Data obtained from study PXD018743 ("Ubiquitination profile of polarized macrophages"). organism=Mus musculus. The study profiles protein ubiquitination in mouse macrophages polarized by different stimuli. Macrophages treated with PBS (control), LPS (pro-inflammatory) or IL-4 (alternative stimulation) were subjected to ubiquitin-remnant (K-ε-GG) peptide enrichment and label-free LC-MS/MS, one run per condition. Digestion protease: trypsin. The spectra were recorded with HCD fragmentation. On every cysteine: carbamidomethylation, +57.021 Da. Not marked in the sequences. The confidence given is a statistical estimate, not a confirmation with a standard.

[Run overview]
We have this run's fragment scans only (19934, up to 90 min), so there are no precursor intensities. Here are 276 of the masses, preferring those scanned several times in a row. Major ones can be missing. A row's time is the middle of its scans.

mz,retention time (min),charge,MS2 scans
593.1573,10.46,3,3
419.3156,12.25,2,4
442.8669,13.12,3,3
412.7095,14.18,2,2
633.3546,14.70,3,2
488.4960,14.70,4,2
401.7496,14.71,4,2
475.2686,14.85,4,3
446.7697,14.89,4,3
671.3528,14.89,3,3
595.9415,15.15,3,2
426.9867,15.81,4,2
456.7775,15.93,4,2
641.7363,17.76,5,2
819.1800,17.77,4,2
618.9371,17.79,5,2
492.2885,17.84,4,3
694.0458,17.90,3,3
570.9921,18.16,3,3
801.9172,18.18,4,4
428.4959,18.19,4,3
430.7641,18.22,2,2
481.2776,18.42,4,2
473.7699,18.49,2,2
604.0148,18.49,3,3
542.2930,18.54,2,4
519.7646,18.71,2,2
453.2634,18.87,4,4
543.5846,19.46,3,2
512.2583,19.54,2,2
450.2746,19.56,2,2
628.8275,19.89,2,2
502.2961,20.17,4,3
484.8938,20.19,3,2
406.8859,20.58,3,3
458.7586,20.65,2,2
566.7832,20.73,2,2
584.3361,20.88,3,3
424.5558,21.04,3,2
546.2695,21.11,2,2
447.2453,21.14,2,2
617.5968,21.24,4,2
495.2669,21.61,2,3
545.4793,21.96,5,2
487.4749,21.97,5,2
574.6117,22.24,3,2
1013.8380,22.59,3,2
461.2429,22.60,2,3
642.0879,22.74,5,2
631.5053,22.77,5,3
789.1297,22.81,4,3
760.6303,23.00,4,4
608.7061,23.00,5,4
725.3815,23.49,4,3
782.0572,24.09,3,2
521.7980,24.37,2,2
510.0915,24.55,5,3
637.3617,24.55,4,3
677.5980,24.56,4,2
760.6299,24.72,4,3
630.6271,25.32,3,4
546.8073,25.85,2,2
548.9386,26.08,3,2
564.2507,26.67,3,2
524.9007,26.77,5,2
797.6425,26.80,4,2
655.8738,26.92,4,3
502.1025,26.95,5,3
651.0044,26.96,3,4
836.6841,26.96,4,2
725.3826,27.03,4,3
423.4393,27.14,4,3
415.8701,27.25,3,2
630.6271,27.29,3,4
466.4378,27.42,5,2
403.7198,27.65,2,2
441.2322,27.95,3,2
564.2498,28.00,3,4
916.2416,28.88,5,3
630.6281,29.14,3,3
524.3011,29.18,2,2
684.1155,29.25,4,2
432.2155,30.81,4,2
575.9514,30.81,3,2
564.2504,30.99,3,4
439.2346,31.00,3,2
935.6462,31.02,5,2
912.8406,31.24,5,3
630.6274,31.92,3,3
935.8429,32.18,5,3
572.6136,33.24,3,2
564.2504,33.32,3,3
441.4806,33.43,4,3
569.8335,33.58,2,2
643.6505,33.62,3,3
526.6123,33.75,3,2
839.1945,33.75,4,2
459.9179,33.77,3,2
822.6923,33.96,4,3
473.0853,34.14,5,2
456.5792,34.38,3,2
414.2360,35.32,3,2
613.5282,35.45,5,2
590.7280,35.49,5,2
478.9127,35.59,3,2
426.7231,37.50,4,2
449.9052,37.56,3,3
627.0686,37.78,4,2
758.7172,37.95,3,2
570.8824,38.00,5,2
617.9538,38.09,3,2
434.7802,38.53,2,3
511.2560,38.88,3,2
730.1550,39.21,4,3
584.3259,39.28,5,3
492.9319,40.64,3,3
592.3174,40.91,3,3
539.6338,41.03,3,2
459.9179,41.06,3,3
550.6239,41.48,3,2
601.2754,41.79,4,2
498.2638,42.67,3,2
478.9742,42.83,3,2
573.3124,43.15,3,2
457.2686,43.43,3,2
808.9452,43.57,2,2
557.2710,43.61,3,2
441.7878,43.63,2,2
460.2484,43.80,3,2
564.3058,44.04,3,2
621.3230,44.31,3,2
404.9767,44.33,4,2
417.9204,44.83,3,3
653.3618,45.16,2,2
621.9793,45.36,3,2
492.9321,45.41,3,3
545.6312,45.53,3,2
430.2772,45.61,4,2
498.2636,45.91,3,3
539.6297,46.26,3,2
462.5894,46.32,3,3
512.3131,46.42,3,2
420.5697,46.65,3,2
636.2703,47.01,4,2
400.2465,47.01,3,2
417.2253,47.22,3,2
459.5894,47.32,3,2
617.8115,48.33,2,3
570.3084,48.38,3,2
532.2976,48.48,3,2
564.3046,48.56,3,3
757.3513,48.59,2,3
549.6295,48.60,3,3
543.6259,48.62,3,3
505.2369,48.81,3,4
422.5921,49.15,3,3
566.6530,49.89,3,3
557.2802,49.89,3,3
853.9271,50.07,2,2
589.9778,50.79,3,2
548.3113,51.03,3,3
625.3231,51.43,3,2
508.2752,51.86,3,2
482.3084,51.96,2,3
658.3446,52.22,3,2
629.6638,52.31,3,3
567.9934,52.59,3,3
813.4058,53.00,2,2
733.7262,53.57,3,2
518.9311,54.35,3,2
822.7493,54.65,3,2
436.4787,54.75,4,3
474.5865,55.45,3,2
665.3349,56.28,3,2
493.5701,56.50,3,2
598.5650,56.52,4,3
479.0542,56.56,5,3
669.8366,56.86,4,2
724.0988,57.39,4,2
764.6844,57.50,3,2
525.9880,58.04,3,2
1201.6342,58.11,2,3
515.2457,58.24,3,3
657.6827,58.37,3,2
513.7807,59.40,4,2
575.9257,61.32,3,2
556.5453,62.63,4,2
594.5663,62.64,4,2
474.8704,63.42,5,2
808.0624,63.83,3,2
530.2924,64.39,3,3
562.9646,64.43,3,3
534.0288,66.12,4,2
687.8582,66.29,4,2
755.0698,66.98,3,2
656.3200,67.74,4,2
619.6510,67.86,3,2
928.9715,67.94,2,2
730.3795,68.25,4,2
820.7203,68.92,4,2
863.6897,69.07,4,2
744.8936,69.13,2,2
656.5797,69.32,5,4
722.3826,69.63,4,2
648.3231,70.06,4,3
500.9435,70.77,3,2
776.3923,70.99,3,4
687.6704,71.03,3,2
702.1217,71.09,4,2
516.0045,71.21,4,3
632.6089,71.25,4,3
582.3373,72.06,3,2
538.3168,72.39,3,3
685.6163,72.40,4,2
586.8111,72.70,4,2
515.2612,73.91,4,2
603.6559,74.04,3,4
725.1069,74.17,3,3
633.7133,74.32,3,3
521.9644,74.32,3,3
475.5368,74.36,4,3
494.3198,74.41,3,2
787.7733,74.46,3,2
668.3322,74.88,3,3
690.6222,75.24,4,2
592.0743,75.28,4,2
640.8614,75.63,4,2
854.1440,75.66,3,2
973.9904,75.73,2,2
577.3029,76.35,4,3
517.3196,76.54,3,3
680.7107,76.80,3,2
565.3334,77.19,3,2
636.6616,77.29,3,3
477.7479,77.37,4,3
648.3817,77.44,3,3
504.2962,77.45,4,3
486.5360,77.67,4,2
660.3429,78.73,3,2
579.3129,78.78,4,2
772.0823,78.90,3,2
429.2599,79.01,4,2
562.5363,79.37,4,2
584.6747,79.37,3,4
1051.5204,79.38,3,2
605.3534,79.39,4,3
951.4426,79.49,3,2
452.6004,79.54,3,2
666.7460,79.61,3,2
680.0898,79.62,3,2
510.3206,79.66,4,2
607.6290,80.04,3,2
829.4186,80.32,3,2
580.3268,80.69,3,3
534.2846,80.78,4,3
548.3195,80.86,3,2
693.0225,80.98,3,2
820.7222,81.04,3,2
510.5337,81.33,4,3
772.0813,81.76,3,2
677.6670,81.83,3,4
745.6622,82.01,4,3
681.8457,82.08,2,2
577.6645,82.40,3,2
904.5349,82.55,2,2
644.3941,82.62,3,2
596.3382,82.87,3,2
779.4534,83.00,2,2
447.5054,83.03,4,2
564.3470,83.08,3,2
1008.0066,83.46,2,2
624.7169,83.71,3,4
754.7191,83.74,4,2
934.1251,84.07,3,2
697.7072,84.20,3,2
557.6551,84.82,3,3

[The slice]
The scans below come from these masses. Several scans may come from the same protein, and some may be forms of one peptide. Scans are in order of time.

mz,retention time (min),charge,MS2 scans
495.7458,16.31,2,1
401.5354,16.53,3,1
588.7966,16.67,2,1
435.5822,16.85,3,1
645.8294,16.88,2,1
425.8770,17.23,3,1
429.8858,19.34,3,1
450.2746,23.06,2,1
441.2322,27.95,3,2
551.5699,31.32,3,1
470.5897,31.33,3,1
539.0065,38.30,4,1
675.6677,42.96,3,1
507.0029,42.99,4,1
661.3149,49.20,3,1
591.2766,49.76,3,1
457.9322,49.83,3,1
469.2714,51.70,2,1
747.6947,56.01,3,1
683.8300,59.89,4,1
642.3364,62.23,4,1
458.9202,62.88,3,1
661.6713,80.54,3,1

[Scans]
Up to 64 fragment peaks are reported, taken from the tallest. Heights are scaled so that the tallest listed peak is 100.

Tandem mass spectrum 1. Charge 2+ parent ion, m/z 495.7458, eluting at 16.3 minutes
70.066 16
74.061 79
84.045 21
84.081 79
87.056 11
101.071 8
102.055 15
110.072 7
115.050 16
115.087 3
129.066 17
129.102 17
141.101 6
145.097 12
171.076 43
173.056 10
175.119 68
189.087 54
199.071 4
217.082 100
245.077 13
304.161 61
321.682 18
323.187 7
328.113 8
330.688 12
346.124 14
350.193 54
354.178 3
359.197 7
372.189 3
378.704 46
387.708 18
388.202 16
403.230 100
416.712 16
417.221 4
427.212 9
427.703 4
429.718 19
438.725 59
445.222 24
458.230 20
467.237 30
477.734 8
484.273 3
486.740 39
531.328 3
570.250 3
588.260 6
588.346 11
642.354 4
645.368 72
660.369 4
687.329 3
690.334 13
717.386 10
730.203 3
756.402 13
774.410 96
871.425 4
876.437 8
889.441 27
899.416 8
What it could be:
1. TDEK[GG]VER [firm, 99%]
Peak assignments: 217.082 b2, 403.230 y3, 774.410 y5, 74.061 a1, 645.368 y4, 175.119 y1, 304.161 y2, 189.087 a2, 378.704 y5-H2O(2+), 486.740 parent-H2O(2+), 889.441 y6, 445.222 y6(2+), 84.045 imm(E-H2O), 387.708 y5(2+), 102.055 imm(E), 346.124 b3, 756.402 y5-H2O, 245.077 int. DE, 328.113 b3-H2O, 323.187 y4(2+), 588.260 b4, 199.071 b2-H2O, 871.425 y6-H2O, 372.189 int. EK[GG], 570.250 b4-H2O, 354.178 int. EK[GG]-H2O, 687.329 b5

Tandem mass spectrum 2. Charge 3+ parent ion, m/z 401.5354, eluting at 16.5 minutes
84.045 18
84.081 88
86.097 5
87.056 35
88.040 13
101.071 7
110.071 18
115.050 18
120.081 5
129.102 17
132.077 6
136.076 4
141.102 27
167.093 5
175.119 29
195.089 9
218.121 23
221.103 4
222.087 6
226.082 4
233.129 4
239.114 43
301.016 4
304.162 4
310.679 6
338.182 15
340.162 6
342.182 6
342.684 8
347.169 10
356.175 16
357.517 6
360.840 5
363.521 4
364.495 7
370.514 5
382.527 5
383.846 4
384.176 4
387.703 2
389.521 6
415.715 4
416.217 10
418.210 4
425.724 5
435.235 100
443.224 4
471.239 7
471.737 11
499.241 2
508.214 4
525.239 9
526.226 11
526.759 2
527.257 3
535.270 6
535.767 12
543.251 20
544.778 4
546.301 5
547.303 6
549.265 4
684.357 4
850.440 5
What it could be:
1. THTGEK[GG]PYR [firm, 99%]
Peak assignments: 435.235 y3, 239.114 b2, 175.119 y1, 218.121 y3(2+), 110.071 imm(H), 84.045 imm(E-H2O), 338.182 y2, 526.226 b5, 340.162 b3, 136.076 imm(Y), 418.210 y3-NH3, 508.214 b5-H2O, 221.103 b2-H2O

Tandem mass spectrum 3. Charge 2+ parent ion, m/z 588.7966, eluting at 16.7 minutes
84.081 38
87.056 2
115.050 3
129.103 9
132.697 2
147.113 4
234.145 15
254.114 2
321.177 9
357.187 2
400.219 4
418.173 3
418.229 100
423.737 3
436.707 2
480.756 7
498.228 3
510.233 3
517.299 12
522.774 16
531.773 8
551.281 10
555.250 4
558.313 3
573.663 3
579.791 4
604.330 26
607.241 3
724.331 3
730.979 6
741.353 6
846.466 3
What it could be:
1. ESNK[GG]SVPSSK [firm, 99%]
Peak assignments: 418.229 y4, 84.081 imm(K-NH3), 604.330 y6, 234.145 y2, 517.299 y5, 129.103 y1-H2O, 321.177 y3, 480.756 y8(2+), 741.353 b6-H2O, 147.113 y1, 400.219 y4-H2O, 555.250 b4-H2O, 579.791 parent-H2O(2+), 846.466 y7, 423.737 y7(2+), 357.187 int. NK[GG], 87.056 imm(N)

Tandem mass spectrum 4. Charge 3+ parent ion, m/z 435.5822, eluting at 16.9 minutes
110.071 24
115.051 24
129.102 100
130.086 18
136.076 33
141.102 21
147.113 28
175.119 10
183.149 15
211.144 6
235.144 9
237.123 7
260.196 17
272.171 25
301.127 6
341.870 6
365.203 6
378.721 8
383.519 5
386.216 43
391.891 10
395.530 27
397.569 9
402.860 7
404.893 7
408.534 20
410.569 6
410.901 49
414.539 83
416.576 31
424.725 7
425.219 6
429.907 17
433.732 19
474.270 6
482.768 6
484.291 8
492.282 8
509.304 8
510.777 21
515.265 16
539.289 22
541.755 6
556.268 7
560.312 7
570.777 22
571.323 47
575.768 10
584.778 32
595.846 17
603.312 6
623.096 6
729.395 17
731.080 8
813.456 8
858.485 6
What it could be:
1. KVYTK[GG]SSHLK [firm, 99%]
Peak assignments: 129.102 y1-H2O, 571.323 y5, 136.076 imm(Y), 147.113 y1, 110.071 imm(H), 539.289 y8(2+), 130.086 y1-NH3, 260.196 y2, 429.907 parent-NH3(3+), 813.456 y6, 492.282 b4, 484.291 y4, 211.144 b2-NH3, 474.270 b4-H2O

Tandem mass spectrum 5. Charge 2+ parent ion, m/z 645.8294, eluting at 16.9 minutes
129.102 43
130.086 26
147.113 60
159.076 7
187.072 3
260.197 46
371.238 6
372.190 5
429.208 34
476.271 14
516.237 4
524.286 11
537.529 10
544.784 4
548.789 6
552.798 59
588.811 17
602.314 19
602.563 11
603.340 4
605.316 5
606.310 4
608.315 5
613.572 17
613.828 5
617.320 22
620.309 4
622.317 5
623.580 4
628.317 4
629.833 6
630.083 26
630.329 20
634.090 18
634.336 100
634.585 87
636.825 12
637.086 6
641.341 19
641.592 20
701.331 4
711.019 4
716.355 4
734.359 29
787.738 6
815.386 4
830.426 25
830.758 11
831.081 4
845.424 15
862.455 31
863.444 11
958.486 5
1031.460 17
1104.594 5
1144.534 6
What it could be:
1. GEK[GG]KEESELK [firm, 99%]
Peak assignments: 147.113 y1, 552.798 y8(2+), 260.197 y2, 129.102 y1-H2O, 429.208 b3, 862.455 y7, 734.359 y6, 130.086 y1-NH3, 617.320 y9(2+), 1031.460 b8, 845.424 y7-NH3, 476.271 y4, 636.825 parent-H2O(2+), 159.076 a2, 1144.534 b9, 371.238 int. K[GG]K, 605.316 y5, 608.315 y9-H2O(2+), 372.190 int. EK[GG], 1104.594 y8, 815.386 b6, 716.355 y6-H2O, 516.237 b8(2+), 187.072 b2

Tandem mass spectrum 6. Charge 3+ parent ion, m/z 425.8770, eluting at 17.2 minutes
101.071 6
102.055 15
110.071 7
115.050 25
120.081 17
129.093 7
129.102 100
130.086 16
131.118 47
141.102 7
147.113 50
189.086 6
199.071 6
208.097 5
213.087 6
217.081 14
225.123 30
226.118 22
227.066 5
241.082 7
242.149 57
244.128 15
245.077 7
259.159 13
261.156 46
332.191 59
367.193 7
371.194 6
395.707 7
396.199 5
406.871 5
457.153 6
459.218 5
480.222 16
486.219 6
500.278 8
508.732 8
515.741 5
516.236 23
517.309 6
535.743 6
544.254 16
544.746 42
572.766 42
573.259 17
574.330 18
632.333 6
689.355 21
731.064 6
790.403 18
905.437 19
What it could be:
1. LQEDTDK[GG]ANK [firm, 99%]
Peak assignments: 129.102 y1-H2O, 332.191 y3, 242.149 b2, 147.113 y1, 261.156 y2, 572.766 y9-H2O(2+), 225.123 b2-NH3, 689.355 y5, 905.437 y7, 790.403 y6, 574.330 y4, 573.259 y9-NH3(2+), 130.086 y1-NH3, 244.128 y2-NH3, 102.055 imm(E), 217.081 int. DT, 508.732 y8-H2O(2+), 245.077 int. ED, 395.707 y6(2+), 189.086 int. DT-CO, 371.194 b3, 486.219 b4, 101.071 imm(Q), 199.071 int. DT-H2O, 227.066 int. ED-H2O, 459.218 int. TDK[GG]

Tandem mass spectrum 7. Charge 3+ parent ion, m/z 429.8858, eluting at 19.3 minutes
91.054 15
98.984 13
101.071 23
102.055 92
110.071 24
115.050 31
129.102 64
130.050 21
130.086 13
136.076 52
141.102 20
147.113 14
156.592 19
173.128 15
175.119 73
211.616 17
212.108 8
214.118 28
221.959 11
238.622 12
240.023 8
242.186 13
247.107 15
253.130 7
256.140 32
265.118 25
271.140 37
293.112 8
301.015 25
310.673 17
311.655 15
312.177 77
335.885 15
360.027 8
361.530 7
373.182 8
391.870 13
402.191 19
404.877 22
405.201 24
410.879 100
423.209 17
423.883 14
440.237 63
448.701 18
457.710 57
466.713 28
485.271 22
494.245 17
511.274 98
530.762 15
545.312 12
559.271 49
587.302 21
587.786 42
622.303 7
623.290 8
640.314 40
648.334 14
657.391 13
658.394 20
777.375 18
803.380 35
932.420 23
What it could be:
1. LK[GG]EYEAQHR [firm, 99%]
Peak assignments: 511.274 y4, 102.055 imm(E), 312.177 y2, 175.119 y1, 440.237 y3, 457.710 y7-H2O(2+), 136.076 imm(Y), 587.786 y8(2+), 640.314 y5, 803.380 y6, 256.140 y4(2+), 466.713 y7(2+), 265.118 int. EY-CO, 110.071 imm(H), 101.071 imm(Q), 932.420 y7, 485.271 b3, 156.592 y2(2+), 402.191 y6(2+), 777.375 b5, 494.245 y4-NH3, 423.209 y3-NH3, 311.655 y5-H2O(2+), 648.334 b4, 423.883 parent-H2O(3+), 293.112 int. EY, 623.290 y5-NH3, 212.108 y3-NH3(2+), 622.303 y5-H2O

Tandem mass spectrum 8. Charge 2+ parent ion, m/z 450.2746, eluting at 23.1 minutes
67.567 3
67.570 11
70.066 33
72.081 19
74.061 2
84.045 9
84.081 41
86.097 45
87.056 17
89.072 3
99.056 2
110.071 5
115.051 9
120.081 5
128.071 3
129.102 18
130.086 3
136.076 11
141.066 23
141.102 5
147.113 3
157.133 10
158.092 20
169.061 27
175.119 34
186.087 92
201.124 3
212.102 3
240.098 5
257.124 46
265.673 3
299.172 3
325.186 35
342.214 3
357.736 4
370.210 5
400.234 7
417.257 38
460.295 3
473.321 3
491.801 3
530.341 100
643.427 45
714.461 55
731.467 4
What it could be:
1. ANALIK[GG]R [firm, 99%]
Peak assignments: 530.341 y3, 186.087 b2, 714.461 y5, 257.124 b3, 643.427 y4, 86.097 imm(L/I), 417.257 y2, 175.119 y1, 169.061 b2-NH3, 158.092 a2, 87.056 imm(N), 400.234 y2-NH3, 240.098 b3-NH3, 370.210 b4, 357.736 y5(2+), 299.172 int. NAL, 342.214 a4

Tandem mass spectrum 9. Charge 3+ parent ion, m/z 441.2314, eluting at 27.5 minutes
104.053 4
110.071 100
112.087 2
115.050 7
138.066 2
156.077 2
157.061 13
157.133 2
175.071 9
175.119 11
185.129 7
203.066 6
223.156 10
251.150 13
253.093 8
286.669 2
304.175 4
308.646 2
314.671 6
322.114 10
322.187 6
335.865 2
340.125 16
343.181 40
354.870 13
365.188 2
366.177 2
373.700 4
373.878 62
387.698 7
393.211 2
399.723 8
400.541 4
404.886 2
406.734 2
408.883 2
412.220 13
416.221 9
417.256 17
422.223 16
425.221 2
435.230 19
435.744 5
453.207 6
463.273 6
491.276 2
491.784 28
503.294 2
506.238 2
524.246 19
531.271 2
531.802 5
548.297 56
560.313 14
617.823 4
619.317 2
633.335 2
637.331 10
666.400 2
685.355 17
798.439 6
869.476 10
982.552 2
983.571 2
What it could be:
1. SDHLALHMK[GG]R [firm, 99%]
Peak assignments: 110.071 imm(H), 373.878 y8(3+), 548.297 y3, 343.181 y4(2+), 491.784 y7(2+), 435.230 parent-H2O(3+), 524.246 b5, 685.355 y4, 417.256 y2, 340.125 b3, 560.313 y8(2+), 251.150 int. HL, 412.220 y9(3+), 175.119 y1, 322.114 b3-H2O, 637.331 b6, 223.156 int. HL-CO, 869.476 y6, 175.071 a2, 399.723 y5(2+), 253.093 int. DH, 387.698 b7(2+), 185.129 int. LA, 453.207 b4, 203.066 b2, 322.187 int. HLA, 798.439 y5, 104.053 imm(M), 617.823 y9(2+), 506.238 b5-H2O, 982.552 y7, 112.087 imm(R-NH3), 619.317 b6-H2O, 157.133 int. LA-CO, 366.177 int. DHL, 531.271 y3-NH3

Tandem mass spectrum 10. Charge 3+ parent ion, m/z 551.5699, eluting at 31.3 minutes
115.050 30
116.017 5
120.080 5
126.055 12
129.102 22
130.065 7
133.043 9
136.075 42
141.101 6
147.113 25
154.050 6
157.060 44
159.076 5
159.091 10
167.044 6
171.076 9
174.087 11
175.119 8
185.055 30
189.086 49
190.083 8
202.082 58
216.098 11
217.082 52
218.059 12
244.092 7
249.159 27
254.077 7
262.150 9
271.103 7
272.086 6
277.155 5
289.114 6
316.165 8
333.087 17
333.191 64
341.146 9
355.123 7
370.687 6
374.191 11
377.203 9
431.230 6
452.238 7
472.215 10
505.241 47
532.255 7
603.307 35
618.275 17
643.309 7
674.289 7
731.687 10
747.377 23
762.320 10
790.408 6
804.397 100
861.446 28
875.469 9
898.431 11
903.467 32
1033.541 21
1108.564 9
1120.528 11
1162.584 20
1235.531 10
What it could be:
1. SNSEDGCVGK[GG]GDWK [firm, 99%]
Peak assignments: 804.397 y6, 333.191 y2, 202.082 b2, 217.082 int. SE, 189.086 int. SE-CO, 505.241 y4, 903.467 y7, 185.055 b2-NH3, 147.113 y1, 747.377 y5, 129.102 y1-H2O, 618.275 y10(2+), 333.087 int. DGC, 218.059 int. GC, 374.191 y5(2+), 174.087 a2, 216.098 y3-NH3(2+), 1120.528 y9, 472.215 int. GK[GG]GD, 159.091 imm(W), 1235.531 y10, 133.043 imm(C(cam)), 316.165 y2-NH3, 532.255 y8(2+), 452.238 y7(2+), 271.103 b3-H2O, 674.289 y11-NH3(2+), 272.086 b3-NH3, 289.114 b3

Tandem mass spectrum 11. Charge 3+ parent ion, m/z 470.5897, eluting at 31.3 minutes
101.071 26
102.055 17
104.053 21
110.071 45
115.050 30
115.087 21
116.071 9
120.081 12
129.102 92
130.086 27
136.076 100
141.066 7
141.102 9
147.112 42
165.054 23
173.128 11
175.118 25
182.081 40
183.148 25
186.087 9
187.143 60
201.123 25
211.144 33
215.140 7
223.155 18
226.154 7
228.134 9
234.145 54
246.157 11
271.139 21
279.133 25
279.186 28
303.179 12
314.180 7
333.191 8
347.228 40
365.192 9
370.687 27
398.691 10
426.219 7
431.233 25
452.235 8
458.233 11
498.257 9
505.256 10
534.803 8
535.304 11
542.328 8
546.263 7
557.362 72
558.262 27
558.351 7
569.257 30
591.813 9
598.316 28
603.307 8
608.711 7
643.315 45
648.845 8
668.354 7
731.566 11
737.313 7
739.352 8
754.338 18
What it could be:
1. INHK[GG]MDPIISK [good, 85%]
Peak assignments: 129.102 y1-H2O, 557.362 y5, 234.145 y2, 110.071 imm(H), 147.112 y1, 347.228 y3, 279.186 y5(2+), 130.086 y1-NH3, 104.053 imm(M), 365.192 b3, 591.813 y9(2+), 228.134 b2, 648.845 y10(2+)

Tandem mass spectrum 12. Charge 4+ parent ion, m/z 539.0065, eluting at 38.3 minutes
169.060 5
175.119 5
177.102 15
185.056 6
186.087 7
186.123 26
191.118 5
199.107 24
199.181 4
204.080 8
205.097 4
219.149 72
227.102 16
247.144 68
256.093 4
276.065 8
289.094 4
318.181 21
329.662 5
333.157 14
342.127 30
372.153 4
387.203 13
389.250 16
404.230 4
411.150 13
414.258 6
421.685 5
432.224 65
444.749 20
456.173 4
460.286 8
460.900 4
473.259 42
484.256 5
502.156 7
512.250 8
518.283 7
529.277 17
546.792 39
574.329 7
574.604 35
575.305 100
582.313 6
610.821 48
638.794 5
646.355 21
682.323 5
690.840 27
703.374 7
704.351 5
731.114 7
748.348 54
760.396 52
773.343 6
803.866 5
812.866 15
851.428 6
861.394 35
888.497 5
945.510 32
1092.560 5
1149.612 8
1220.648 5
What it could be:
1. VFANPEDCAGFGKGENAK[GG]K [good, 95%]
Peak assignments: 575.305 y10(2+), 219.149 a2, 247.144 b2, 432.224 b4, 748.348 y13(2+), 760.396 y6, 610.821 y11(2+), 473.259 y8(2+), 546.792 y9(2+), 861.394 y15(2+), 574.604 y15(3+), 945.510 y8, 342.127 int. PED, 690.840 y12(2+), 186.123 int. GK, 199.107 int. PE-CO, 318.181 b3, 444.749 y7(2+), 529.277 b5, 227.102 int. PE, 389.250 y2, 177.102 int. GF-CO, 812.866 y14(2+), 333.157 int. FAN, 1149.612 y10, 512.250 b5-NH3, 276.065 int. DC, 460.286 y3, 703.374 y5, 186.087 int. AN, 574.329 y4, 502.156 int. PEDC, 773.343 b7, 1220.648 y11, 682.323 y12-NH3(2+), 888.497 y7, 803.866 y14-H2O(2+), 289.094 int. CAG, 460.900 y12(3+), 372.153 int. GENA, 404.230 a4, 205.097 int. GF, 456.173 int. NPED

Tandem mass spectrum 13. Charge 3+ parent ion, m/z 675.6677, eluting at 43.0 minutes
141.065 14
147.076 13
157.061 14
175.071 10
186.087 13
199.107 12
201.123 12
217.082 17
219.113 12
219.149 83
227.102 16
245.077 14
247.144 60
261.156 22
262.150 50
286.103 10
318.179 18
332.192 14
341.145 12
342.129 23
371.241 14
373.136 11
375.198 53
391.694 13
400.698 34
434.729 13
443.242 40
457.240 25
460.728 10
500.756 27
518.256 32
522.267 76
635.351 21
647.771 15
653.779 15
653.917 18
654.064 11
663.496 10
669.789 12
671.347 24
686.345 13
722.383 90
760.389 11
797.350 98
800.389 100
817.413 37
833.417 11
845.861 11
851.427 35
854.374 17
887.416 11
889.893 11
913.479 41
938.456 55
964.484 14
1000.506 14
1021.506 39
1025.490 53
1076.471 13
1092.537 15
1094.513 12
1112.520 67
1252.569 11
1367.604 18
What it could be:
1. KK[GG]GQDELSSSESLFNNK [fair, 70%]
2. K[GG]KGQDELSSSESLFNNK [speculative, 25%]
Peak assignments under the best match: 800.389 b6, 722.383 y6, 522.267 y4, 1112.520 y10, 938.456 y8, 1025.490 y9, 375.198 y3, 913.479 b7, 851.427 y7, 400.698 b6(2+), 500.756 b8(2+), 457.240 b7(2+), 671.347 b5, 261.156 y2, 635.351 y5, 318.179 y5(2+), 217.082 int. SE, 371.241 b2, 245.077 int. DE, 1000.506 b8, 157.061 int. SS-H2O, 391.694 b6-H2O(2+), 147.076 int. SS-CO, 186.087 int. GQ, 1094.513 y10-H2O, 201.123 int. LS, 833.417 y7-H2O, 373.136 int. QDE, 175.071 int. SS, 460.728 y8-H2O(2+)

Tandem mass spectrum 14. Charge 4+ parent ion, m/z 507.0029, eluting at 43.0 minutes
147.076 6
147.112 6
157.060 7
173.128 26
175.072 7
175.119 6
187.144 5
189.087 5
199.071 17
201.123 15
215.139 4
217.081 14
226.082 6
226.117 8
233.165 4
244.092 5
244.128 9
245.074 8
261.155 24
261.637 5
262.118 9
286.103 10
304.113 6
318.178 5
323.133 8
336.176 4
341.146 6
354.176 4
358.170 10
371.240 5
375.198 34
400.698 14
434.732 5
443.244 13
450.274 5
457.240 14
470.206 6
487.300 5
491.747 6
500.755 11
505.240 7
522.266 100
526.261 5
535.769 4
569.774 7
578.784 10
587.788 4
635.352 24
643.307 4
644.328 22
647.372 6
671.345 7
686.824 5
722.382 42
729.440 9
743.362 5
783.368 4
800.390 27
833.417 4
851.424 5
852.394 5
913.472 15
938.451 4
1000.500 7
What it could be:
1. KK[GG]GQDELSSSESLFNNK [fair, 65%]
2. K[GG]KGQDELSSSESLFNNK [speculative, 30%]
Peak assignments under the best match: 522.266 y4, 722.382 y6, 375.198 y3, 800.390 b6, 173.128 int. LS-CO, 261.155 y2, 635.352 y5, 199.071 int. SE-H2O, 201.123 int. LS, 913.472 b7, 457.240 b7(2+), 400.698 b6(2+), 217.081 int. SE, 500.755 b8(2+), 358.170 y3-NH3, 286.103 int. SSE-H2O, 578.784 b10-H2O(2+), 244.128 y2-NH3, 262.118 int. FN, 245.074 int. DE, 1000.500 b8, 671.345 b5, 505.240 y4-NH3, 157.060 int. SS-H2O, 175.072 int. SS, 304.113 int. SSE, 491.747 b8-H2O(2+), 147.076 int. SS-CO, 147.112 y1, 743.362 b13-H2O(2+), 851.424 y7, 244.092 int. QD, 318.178 y5(2+), 261.637 y4(2+), 189.087 int. SE-CO, 686.824 b12-H2O(2+), 371.240 b2, 833.417 y7-H2O, 336.176 b5(2+), 587.788 b10(2+), 643.307 b11-H2O(2+), 783.368 b6-NH3, 938.451 y8

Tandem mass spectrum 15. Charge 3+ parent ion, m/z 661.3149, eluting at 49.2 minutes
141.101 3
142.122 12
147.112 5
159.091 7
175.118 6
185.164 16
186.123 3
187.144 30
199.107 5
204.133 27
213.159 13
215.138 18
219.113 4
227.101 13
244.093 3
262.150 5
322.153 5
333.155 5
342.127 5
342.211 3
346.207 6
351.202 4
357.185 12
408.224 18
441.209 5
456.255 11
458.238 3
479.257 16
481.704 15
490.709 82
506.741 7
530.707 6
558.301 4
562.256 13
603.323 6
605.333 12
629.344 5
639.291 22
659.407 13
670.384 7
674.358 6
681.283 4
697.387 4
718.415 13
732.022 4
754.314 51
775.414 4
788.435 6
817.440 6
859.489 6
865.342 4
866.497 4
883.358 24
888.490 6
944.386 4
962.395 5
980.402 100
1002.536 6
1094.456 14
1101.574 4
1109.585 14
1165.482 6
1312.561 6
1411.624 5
What it could be:
1. ITNK[GG]VFANPEDCAGFGK [good, 90%]
Peak assignments: 980.402 y9, 490.709 y9(2+), 754.314 y7, 187.144 a2, 204.133 y2, 883.358 y8, 639.291 y6, 215.138 b2, 408.224 y4, 479.257 y5, 481.704 y9-H2O(2+), 1094.456 y10, 227.101 int. PE, 357.185 int. NK[GG], 456.255 int. NK[GG]V, 670.384 b5, 888.490 b7, 1312.561 y12, 1002.536 b8, 603.323 int. NK[GG]VF, 1165.482 y11, 342.127 int. PED, 333.155 int. FAN, 147.112 y1, 1411.624 y13, 962.395 y9-H2O, 199.107 int. PE-CO, 351.202 y3, 865.342 y8-H2O, 219.113 int. FA, 342.211 int. K[GG]V, 186.123 y2-H2O

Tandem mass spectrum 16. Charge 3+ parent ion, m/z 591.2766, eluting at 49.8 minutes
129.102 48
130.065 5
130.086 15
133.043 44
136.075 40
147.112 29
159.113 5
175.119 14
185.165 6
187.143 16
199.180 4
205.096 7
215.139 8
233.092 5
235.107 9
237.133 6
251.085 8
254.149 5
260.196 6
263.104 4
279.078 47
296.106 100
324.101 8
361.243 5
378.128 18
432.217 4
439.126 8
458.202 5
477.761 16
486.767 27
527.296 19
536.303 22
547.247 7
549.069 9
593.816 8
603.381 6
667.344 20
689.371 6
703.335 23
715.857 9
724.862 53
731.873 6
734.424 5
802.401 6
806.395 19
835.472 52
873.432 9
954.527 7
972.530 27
What it could be:
1. CYDFDVHTMK[GG]TLK [firm, 99%]
Peak assignments: 296.106 a2, 724.862 y11(2+), 835.472 y6, 129.102 y1-H2O, 133.043 a1, 136.075 imm(Y), 147.112 y1, 486.767 y7(2+), 972.530 y7, 536.303 y8(2+), 667.344 y10(2+), 806.395 y12(2+), 527.296 y8-H2O(2+), 378.128 int. DFD, 187.143 int. TL-CO, 477.761 y7-H2O(2+), 130.086 y1-NH3, 715.857 y11-H2O(2+), 235.107 int. DF-CO, 593.816 y9(2+), 215.139 int. TL, 324.101 b2, 439.126 b3, 954.527 y7-H2O, 603.381 y4, 260.196 y2, 237.133 int. VH, 361.243 y3, 734.424 y5, 263.104 int. DF

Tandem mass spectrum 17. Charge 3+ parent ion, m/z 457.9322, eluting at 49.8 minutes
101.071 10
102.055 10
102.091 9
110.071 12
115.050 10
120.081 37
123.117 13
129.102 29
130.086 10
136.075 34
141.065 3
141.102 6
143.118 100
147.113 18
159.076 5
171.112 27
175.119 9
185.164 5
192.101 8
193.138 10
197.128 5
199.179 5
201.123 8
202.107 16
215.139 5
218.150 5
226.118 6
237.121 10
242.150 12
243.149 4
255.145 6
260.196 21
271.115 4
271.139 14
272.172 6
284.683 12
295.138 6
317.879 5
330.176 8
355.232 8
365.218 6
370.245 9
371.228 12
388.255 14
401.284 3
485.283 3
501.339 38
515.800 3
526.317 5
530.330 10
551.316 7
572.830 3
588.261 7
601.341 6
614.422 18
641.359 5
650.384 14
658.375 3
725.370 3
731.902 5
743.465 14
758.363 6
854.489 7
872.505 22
What it could be:
1. GLSK[GG]EEIIQLK [firm, 99%]
Peak assignments: 143.118 a2, 501.339 y4, 129.102 y1-H2O, 171.112 b2, 872.505 y7, 260.196 y2, 147.113 y1, 614.422 y5, 743.465 y6, 388.255 y3, 242.150 int. IQ, 371.228 y3-NH3, 102.055 imm(E), 130.086 y1-NH3, 101.071 imm(Q), 370.245 y3-H2O, 355.232 int. IIQ, 330.176 int. SK[GG], 201.123 int. LS, 854.489 y7-H2O, 588.261 int. SK[GG]EE, 601.341 y9(2+), 758.363 b6

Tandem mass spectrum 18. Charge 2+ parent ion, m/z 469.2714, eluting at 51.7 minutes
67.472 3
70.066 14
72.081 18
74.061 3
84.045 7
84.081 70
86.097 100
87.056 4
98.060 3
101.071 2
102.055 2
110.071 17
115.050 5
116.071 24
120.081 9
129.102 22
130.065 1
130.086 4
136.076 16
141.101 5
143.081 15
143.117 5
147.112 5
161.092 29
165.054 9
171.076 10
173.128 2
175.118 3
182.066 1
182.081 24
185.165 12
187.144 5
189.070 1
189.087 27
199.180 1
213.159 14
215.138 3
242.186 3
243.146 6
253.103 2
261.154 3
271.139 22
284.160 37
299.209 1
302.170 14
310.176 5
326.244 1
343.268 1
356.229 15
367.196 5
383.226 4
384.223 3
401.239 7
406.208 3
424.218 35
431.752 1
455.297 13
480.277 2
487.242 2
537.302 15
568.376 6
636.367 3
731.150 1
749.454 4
What it could be:
1. TSIVYK[GG]I [good, 90%]
Peak assignments: 86.097 imm(L/I), 284.160 b3-H2O, 161.092 a2, 189.087 b2, 72.081 imm(V), 136.076 imm(Y), 537.302 y3, 356.229 y2-H2O, 302.170 b3, 213.159 int. IV, 185.165 int. IV-CO, 171.076 b2-H2O, 401.239 b4, 310.176 y4-NH3(2+), 749.454 y5, 383.226 b4-H2O, 406.208 int. YK[GG], 74.061 a1, 636.367 y4

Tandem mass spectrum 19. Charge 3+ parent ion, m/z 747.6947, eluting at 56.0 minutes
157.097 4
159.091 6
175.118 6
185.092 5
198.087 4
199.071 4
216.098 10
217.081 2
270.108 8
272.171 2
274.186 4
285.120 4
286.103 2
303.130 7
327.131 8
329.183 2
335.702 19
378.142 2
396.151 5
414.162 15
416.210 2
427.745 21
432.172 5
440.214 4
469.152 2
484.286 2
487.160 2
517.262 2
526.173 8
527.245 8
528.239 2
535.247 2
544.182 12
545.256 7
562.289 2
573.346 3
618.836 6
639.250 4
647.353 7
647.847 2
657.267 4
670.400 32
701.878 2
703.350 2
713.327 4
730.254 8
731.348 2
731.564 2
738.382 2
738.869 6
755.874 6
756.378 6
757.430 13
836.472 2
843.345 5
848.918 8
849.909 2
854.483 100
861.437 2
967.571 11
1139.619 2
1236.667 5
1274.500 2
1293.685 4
What it could be:
1. ESSQLWGCGPGDLPSPGK[GG]VR [firm, 99%]
Peak assignments: 854.483 y7, 670.400 y5, 427.745 y7(2+), 335.702 y5(2+), 414.162 b4-H2O, 757.430 y6, 967.571 y8, 216.098 int. SQ, 327.131 int. GPGD, 848.918 y15(2+), 527.245 b5-H2O, 270.108 int. PGD, 545.256 b5, 647.353 y12(2+), 303.130 int. SSQ, 756.378 y14(2+) iso1, 159.091 imm(W), 755.874 y14(2+), 618.836 y11(2+), 175.118 y1, 185.092 int. PS, 432.172 b4, 1236.667 y11, 713.327 b6-H2O, 1293.685 y12, 198.087 int. SQ-H2O, 199.071 b2-H2O, 285.120 int. SSQ-H2O, 274.186 y2, 157.097 int. PS-CO, 573.346 y4, 1274.500 b12, 517.262 a5, 286.103 b3-H2O, 329.183 int. SQL, 484.286 y8(2+), 1139.619 y10, 836.472 y7-H2O, 217.081 b2

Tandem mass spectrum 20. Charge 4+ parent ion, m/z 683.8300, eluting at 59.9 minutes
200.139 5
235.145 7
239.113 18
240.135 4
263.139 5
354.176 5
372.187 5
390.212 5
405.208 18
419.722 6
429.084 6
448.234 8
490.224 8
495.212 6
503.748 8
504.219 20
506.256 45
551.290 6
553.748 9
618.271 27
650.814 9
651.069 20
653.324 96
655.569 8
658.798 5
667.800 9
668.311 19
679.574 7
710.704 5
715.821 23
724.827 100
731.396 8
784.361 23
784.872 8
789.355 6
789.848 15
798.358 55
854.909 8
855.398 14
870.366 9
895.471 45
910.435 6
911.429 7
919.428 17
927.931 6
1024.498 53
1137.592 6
What it could be:
1. HTSQNTSNHVEVNFLEK[GG]FTTER [firm, 99%]
Peak assignments: 724.827 b13(2+), 653.324 y5, 798.358 b14(2+), 1024.498 y7, 506.256 y4, 895.471 y6, 618.271 b11(2+), 715.821 b13-H2O(2+), 504.219 b9(2+), 405.208 y3, 239.113 b2, 919.428 b16(2+), 789.848 b14-NH3(2+), 553.748 b10(2+), 870.366 b8, 667.800 b12(2+), 854.909 b15(2+), 448.234 y6(2+), 503.748 y7-H2O(2+), 679.574 parent-NH3(4+), 910.435 b16-H2O(2+), 789.355 b14-H2O(2+), 495.212 b9-H2O(2+), 1137.592 y8, 372.187 int. EK[GG], 354.176 int. EK[GG]-H2O, 658.798 b12-H2O(2+), 390.212 int. K[GG]F

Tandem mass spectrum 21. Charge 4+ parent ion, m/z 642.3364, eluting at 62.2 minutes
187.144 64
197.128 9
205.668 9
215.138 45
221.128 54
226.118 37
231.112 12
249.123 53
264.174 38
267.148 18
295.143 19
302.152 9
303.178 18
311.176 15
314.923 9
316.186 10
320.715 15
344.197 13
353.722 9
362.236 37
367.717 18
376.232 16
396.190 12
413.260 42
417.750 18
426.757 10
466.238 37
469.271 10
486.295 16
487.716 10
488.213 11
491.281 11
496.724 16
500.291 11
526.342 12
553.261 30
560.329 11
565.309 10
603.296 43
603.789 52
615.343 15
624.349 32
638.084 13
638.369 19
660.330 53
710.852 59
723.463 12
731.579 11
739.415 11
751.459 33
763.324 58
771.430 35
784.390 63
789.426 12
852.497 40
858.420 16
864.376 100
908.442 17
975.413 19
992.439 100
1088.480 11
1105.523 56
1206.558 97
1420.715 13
What it could be:
1. RKQPQLTFFTITLQTCHYQR [firm, 99%]
Peak assignments: 992.439 y7, 864.376 y6, 1206.558 y9, 187.144 int. LT-CO, 784.390 y12(2+), 710.852 y11(2+), 763.324 y5, 1105.523 y8, 221.128 int. TF-CO, 660.330 y10(2+), 249.123 int. TF, 603.789 y9(2+), 215.138 int. LT, 603.296 y4, 413.260 b3, 852.497 b7, 226.118 int. QP, 466.238 y3, 751.459 b6, 624.349 b10(2+), 553.261 y8(2+), 975.413 y7-NH3, 638.369 b5, 295.143 int. FF, 367.717 b6-NH3(2+), 417.750 b7-H2O(2+), 303.178 y2, 267.148 int. FF-CO, 908.442 y14(2+), 496.724 y7(2+), 376.232 b6(2+), 311.176 b5-NH3(2+), 615.343 b10-H2O(2+), 1420.715 y11, 638.084 parent-NH3(4+), 396.190 int. TFF, 231.112 int. TF-H2O, 723.463 a6, 1088.480 y8-NH3, 488.213 y7-NH3(2+), 500.291 b8(2+), 491.281 b8-H2O(2+), 487.716 y7-H2O(2+), 565.309 b9-NH3(2+), 426.757 b7(2+), 316.186 int. TIT, 302.152 y4(2+), 197.128 int. LT-H2O

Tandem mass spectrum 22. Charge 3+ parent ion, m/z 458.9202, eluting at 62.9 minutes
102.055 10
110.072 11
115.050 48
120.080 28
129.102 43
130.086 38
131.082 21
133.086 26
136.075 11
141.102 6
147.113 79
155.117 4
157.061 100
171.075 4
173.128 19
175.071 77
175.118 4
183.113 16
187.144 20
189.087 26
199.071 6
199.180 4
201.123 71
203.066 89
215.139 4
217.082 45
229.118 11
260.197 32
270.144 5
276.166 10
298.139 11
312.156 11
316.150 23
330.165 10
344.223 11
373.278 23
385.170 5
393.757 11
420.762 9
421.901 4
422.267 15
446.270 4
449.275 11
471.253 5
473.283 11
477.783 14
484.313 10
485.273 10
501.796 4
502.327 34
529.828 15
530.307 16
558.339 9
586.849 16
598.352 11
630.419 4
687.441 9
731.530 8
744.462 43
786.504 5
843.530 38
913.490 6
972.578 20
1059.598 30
What it could be:
1. SDLSEVK[GG]ELLK [firm, 99%]
Peak assignments: 203.066 b2, 147.113 y1, 175.071 a2, 201.123 int. LS, 217.082 int. SE, 129.102 y1-H2O, 744.462 y5, 130.086 y1-NH3, 843.530 y6, 502.327 y4, 260.197 y2, 1059.598 y8, 189.087 int. SE-CO, 316.150 b3, 373.278 y3, 187.144 y3(2+), 972.578 y7, 173.128 int. LS-CO, 530.307 y8(2+), 183.113 int. LS-H2O, 586.849 y9(2+), 422.267 y6(2+), 477.783 y7-H2O(2+), 598.352 int. K[GG]ELL, 312.156 int. LSE-H2O, 229.118 int. DL, 298.139 b3-H2O, 485.273 int. K[GG]EL, 330.165 int. LSE, 484.313 y4-H2O, 102.055 imm(E), 199.071 int. SE-H2O, 385.170 b4-H2O, 471.253 int. EVK[GG]

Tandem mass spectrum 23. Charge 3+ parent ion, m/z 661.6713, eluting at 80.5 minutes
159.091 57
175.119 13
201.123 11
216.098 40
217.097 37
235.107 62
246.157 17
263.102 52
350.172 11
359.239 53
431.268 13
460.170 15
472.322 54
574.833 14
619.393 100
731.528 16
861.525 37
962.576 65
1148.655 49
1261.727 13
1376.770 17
What it could be:
1. FDSQEDLWTK[GG]FILAR [firm, 99%]
Peak assignments: 619.393 y5, 962.576 y7, 235.107 a2, 159.091 imm(W), 472.322 y4, 359.239 y3, 263.102 b2, 1148.655 y8, 216.098 int. SQ, 861.525 y6, 246.157 y2, 1376.770 y10, 574.833 y8(2+), 175.119 y1, 431.268 y6(2+), 1261.727 y9

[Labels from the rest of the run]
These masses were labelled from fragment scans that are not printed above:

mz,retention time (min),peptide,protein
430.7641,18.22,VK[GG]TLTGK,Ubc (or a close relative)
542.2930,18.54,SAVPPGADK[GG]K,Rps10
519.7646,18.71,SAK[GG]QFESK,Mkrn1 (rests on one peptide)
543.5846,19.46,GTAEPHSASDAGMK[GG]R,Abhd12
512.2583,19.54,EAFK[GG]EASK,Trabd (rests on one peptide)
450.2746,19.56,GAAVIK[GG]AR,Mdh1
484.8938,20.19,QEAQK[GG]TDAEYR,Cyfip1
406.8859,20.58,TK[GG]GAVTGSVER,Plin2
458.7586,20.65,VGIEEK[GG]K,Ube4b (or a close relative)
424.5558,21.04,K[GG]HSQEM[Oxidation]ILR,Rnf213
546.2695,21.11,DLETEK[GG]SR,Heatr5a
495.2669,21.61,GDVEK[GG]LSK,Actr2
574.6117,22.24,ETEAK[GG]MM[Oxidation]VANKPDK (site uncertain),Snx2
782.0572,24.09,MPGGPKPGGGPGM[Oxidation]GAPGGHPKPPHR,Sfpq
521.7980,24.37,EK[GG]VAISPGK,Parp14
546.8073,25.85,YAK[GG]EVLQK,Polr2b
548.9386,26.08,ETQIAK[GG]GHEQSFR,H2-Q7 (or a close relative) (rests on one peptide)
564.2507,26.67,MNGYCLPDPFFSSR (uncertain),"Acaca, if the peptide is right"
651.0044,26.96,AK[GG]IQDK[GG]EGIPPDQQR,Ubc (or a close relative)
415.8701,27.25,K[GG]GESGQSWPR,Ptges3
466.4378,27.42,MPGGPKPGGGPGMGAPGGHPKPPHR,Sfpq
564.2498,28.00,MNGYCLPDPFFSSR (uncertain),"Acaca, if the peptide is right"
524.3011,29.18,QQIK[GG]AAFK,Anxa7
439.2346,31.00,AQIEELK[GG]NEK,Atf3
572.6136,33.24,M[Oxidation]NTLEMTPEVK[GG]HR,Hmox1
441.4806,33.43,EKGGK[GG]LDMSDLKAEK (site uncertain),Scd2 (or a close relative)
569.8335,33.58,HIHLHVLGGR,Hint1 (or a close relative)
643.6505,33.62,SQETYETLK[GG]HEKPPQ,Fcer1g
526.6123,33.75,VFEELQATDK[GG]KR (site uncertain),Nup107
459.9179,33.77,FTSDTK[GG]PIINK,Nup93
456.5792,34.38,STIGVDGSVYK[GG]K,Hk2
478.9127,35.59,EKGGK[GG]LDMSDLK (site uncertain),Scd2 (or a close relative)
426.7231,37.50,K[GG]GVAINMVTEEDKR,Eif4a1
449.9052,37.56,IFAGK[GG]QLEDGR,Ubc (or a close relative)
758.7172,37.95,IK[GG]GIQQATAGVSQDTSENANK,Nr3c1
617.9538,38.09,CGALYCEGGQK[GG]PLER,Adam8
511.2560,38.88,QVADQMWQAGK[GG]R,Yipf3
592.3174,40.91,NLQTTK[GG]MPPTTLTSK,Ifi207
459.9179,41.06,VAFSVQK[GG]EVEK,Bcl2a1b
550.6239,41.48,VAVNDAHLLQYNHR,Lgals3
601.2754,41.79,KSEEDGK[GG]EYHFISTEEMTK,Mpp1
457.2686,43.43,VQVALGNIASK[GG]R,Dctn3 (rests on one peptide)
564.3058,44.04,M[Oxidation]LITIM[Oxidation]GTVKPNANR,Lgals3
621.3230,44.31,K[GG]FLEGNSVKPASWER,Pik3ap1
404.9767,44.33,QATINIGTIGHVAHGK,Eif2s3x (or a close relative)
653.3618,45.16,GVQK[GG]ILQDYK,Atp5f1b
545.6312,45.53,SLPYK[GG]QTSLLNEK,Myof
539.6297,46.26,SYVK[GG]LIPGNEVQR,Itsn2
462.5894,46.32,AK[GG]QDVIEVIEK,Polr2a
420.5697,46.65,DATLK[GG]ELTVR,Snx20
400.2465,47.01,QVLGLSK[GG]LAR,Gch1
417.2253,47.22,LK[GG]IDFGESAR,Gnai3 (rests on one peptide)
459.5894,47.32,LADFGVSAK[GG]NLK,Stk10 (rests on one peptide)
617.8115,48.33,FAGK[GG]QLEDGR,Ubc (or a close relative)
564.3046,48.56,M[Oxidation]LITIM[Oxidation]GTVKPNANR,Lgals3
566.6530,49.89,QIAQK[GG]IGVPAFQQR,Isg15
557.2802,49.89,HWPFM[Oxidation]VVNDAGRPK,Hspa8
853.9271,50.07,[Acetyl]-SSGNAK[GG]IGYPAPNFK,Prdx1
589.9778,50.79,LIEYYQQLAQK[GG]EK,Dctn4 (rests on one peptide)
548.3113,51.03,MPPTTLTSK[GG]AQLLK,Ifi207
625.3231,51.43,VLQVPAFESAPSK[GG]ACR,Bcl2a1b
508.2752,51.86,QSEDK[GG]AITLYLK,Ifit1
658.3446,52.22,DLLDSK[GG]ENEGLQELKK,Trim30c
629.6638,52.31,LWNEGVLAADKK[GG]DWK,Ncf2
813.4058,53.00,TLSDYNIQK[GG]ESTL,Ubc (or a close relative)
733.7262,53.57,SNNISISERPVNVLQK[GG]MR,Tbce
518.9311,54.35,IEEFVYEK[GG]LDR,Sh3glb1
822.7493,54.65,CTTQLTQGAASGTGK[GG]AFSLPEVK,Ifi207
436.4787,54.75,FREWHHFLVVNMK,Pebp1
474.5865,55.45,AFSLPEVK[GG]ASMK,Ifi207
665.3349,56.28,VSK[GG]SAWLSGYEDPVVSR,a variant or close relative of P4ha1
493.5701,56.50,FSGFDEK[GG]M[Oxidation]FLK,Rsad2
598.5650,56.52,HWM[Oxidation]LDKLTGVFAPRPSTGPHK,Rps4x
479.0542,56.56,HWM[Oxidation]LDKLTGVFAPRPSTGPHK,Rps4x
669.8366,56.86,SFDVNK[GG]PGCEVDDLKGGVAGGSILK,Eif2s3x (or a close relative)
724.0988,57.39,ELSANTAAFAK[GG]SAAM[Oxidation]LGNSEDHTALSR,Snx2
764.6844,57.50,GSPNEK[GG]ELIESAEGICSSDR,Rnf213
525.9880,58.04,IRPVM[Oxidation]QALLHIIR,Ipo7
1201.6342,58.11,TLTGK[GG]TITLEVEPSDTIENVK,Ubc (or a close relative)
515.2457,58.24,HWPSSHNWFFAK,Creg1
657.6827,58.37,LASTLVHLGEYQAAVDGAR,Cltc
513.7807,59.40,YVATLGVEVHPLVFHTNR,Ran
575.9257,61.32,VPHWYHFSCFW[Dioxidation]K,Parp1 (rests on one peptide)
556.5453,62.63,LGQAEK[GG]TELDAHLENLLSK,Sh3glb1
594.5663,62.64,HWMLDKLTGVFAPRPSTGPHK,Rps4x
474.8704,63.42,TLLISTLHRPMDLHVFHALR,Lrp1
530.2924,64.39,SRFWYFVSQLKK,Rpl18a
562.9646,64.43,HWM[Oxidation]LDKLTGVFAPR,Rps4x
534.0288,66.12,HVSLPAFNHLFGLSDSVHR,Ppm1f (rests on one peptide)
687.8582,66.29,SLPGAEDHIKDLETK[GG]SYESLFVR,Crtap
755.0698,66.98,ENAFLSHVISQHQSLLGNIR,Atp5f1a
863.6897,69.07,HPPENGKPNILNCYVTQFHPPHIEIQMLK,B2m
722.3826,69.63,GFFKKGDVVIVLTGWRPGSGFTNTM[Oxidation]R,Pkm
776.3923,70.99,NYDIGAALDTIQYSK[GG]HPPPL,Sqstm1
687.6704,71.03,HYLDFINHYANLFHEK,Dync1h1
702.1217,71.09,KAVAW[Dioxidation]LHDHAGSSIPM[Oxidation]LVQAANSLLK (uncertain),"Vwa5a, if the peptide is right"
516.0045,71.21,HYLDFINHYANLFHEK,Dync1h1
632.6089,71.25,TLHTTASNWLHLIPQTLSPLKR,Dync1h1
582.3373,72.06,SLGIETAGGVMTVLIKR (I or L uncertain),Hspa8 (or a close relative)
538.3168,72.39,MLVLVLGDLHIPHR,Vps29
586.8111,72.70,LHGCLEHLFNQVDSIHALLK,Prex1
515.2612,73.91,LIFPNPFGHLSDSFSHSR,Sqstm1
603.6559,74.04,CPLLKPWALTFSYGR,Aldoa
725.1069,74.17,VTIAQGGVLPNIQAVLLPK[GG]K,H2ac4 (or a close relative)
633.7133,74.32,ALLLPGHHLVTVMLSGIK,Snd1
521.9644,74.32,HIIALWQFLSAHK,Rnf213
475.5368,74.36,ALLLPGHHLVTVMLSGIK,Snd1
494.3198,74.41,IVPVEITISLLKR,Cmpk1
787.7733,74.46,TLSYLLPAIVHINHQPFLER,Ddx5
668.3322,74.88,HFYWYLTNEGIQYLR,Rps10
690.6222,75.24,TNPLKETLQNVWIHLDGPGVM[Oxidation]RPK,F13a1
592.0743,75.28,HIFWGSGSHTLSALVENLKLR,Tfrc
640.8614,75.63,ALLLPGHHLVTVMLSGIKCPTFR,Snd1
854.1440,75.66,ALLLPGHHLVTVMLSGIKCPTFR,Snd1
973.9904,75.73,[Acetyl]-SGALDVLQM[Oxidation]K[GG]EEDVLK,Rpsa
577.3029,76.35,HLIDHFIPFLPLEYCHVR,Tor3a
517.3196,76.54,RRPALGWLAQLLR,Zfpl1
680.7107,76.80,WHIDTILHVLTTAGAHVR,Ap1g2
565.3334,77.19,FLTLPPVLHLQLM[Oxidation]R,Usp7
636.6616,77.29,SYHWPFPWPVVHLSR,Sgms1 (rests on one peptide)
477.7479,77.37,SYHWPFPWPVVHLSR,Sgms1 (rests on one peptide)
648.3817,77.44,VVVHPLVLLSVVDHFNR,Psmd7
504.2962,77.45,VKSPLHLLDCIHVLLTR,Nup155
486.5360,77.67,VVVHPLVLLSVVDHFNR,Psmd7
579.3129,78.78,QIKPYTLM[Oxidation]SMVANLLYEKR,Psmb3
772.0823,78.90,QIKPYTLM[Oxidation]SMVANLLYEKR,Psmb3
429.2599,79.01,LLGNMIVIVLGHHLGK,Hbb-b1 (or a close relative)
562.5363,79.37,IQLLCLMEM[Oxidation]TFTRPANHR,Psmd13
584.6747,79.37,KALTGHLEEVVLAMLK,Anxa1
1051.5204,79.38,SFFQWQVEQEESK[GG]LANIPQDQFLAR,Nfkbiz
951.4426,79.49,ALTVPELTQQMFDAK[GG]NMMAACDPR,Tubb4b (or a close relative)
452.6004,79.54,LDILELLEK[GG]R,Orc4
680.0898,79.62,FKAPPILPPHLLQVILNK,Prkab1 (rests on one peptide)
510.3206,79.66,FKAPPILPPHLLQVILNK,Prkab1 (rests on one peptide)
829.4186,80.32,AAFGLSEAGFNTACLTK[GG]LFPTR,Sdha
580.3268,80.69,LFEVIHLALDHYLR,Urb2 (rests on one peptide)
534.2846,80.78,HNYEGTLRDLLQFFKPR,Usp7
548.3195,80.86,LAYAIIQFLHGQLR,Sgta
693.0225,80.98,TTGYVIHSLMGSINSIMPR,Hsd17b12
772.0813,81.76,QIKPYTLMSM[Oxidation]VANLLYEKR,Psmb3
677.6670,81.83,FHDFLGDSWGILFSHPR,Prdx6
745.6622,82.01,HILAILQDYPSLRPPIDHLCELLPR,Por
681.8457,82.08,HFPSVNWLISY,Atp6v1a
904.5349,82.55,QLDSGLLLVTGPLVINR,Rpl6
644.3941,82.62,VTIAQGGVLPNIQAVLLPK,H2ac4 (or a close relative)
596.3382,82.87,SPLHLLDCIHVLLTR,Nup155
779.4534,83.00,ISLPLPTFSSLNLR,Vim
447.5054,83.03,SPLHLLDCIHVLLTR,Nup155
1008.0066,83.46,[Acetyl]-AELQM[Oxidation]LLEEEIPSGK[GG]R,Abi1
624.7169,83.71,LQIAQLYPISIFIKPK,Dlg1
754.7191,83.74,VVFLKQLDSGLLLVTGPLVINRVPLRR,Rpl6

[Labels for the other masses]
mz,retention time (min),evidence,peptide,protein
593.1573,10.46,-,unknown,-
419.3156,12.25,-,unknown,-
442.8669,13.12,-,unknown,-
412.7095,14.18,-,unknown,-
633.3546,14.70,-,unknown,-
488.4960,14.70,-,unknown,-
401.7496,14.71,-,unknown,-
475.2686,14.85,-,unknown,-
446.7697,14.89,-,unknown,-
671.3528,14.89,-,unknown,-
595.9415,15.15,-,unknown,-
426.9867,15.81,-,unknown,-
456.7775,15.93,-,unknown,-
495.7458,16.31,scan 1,TDEK[GG]VER,Mgst1
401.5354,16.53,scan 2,THTGEK[GG]PYR,Klf6 (or a close relative)
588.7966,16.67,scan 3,ESNK[GG]SVPSSK,Ifi203
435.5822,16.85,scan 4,KVYTK[GG]SSHLK,Klf6 (or a close relative)
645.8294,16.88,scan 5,GEK[GG]KEESELK,a variant or close relative of Klf6
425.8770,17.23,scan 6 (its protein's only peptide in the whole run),LQEDTDK[GG]ANK,Tpr (rests on one peptide)
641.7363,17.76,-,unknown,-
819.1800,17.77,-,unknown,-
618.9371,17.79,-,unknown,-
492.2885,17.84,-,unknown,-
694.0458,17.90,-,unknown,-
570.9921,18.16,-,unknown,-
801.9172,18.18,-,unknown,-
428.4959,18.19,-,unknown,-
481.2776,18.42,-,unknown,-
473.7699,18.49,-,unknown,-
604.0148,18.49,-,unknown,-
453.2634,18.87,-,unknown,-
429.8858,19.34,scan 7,LK[GG]EYEAQHR,Sash1
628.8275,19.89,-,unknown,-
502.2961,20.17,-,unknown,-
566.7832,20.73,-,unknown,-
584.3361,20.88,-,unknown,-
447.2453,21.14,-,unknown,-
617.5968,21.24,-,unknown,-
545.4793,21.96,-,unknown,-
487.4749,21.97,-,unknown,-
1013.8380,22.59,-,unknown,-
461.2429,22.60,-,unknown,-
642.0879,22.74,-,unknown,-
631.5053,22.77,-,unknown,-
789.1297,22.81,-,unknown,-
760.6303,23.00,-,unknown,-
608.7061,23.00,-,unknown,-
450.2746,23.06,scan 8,ANALIK[GG]R,Tomm70
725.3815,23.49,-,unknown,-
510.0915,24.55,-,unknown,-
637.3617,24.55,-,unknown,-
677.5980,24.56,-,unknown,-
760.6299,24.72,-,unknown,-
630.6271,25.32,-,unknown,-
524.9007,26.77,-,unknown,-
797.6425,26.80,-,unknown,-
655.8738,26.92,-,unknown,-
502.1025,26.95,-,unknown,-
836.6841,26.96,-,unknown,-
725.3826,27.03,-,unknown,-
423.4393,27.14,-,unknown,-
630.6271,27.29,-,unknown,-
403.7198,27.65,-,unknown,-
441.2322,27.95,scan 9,SDHLALHMK[GG]R,Klf6 (or a close relative)
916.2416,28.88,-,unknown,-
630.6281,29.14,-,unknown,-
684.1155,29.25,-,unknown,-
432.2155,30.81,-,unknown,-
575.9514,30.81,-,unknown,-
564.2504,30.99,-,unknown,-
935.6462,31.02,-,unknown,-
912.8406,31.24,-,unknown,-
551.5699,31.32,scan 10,SNSEDGCVGK[GG]GDWK,Sash1
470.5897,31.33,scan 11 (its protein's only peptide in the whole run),INHK[GG]MDPIISK,Btg2 (rests on one peptide)
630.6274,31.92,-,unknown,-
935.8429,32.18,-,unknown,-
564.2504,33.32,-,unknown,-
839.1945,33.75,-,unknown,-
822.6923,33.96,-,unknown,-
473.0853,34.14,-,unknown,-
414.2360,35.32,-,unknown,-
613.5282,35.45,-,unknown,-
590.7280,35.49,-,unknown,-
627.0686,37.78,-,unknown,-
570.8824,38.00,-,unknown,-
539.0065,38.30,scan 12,VFANPEDCAGFGKGENAK[GG]K,Mgst1
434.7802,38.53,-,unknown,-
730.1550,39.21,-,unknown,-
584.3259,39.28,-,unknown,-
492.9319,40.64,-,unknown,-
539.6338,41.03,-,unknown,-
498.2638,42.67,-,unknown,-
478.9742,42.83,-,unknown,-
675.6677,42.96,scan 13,KK[GG]GQDELSSSESLFNNK (site uncertain),Ifi203
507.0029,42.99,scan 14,KK[GG]GQDELSSSESLFNNK (site uncertain),Ifi203
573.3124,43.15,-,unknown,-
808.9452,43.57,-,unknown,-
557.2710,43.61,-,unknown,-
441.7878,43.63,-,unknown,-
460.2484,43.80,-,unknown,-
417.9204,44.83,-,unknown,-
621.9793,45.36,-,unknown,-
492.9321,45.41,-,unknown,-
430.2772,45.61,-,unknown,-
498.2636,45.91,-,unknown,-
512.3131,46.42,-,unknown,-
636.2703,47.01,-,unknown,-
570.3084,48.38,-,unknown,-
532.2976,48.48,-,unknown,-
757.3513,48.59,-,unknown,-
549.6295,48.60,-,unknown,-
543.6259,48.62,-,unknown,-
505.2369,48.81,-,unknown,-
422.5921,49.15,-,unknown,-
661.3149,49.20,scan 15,ITNK[GG]VFANPEDCAGFGK,Mgst1
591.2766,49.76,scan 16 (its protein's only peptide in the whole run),CYDFDVHTMK[GG]TLK,Cdc16 (rests on one peptide)
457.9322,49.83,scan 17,GLSK[GG]EEIIQLK,Mafg
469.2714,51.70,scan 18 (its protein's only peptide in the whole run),TSIVYK[GG]I,Ptprj (rests on one peptide)
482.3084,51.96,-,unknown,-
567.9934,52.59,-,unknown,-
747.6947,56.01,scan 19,ESSQLWGCGPGDLPSPGK[GG]VR,Klf6
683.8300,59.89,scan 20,HTSQNTSNHVEVNFLEK[GG]FTTER,Apobec1
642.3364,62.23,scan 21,RKQPQLTFFTITLQTCHYQR,Apobec1
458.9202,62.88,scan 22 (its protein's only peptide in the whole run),SDLSEVK[GG]ELLK,Nab1 (rests on one peptide)
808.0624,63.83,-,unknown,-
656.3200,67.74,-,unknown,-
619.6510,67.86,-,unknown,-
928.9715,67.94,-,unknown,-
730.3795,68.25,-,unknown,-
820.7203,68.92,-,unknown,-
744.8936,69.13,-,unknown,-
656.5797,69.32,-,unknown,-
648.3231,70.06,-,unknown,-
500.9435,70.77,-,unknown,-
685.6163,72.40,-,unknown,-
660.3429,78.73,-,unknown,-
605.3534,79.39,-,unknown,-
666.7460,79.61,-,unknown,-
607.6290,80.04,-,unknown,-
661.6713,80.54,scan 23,FDSQEDLWTK[GG]FILAR,Klf6
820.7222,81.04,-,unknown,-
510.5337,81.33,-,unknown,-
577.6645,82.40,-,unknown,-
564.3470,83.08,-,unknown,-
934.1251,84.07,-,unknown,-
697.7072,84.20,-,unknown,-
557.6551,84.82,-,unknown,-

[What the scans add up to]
- Scans 1, 12 and 15: 3 peptides of Microsomal glutathione S-transferase 1 (Mgst1, Q91VS7). These scans cover residues 39-61 and 65-71 of its 155 residues.
- Scans 2, 4, 5, 9, 19 and 23: 6 peptides of Krueppel-like factor 6 (Klf6, O08584) or of its close relatives.
- Scans 3, 13 and 14: 2 peptides of Interferon activated gene 203 (Ifi203, E9QAN9). These scans cover residues 103-129 of its 871 residues.
- Scans 7 and 10: 2 peptides of SAM and SH3 domain-containing protein 1 (Sash1, P59808). These scans cover residues 128-141 and 203-211 of its 1230 residues.
- Scans 20 and 21: 2 peptides of C->U-editing enzyme APOBEC-1 (Apobec1, P51908). These scans cover residues 53-74 and 198-217 of its 229 residues.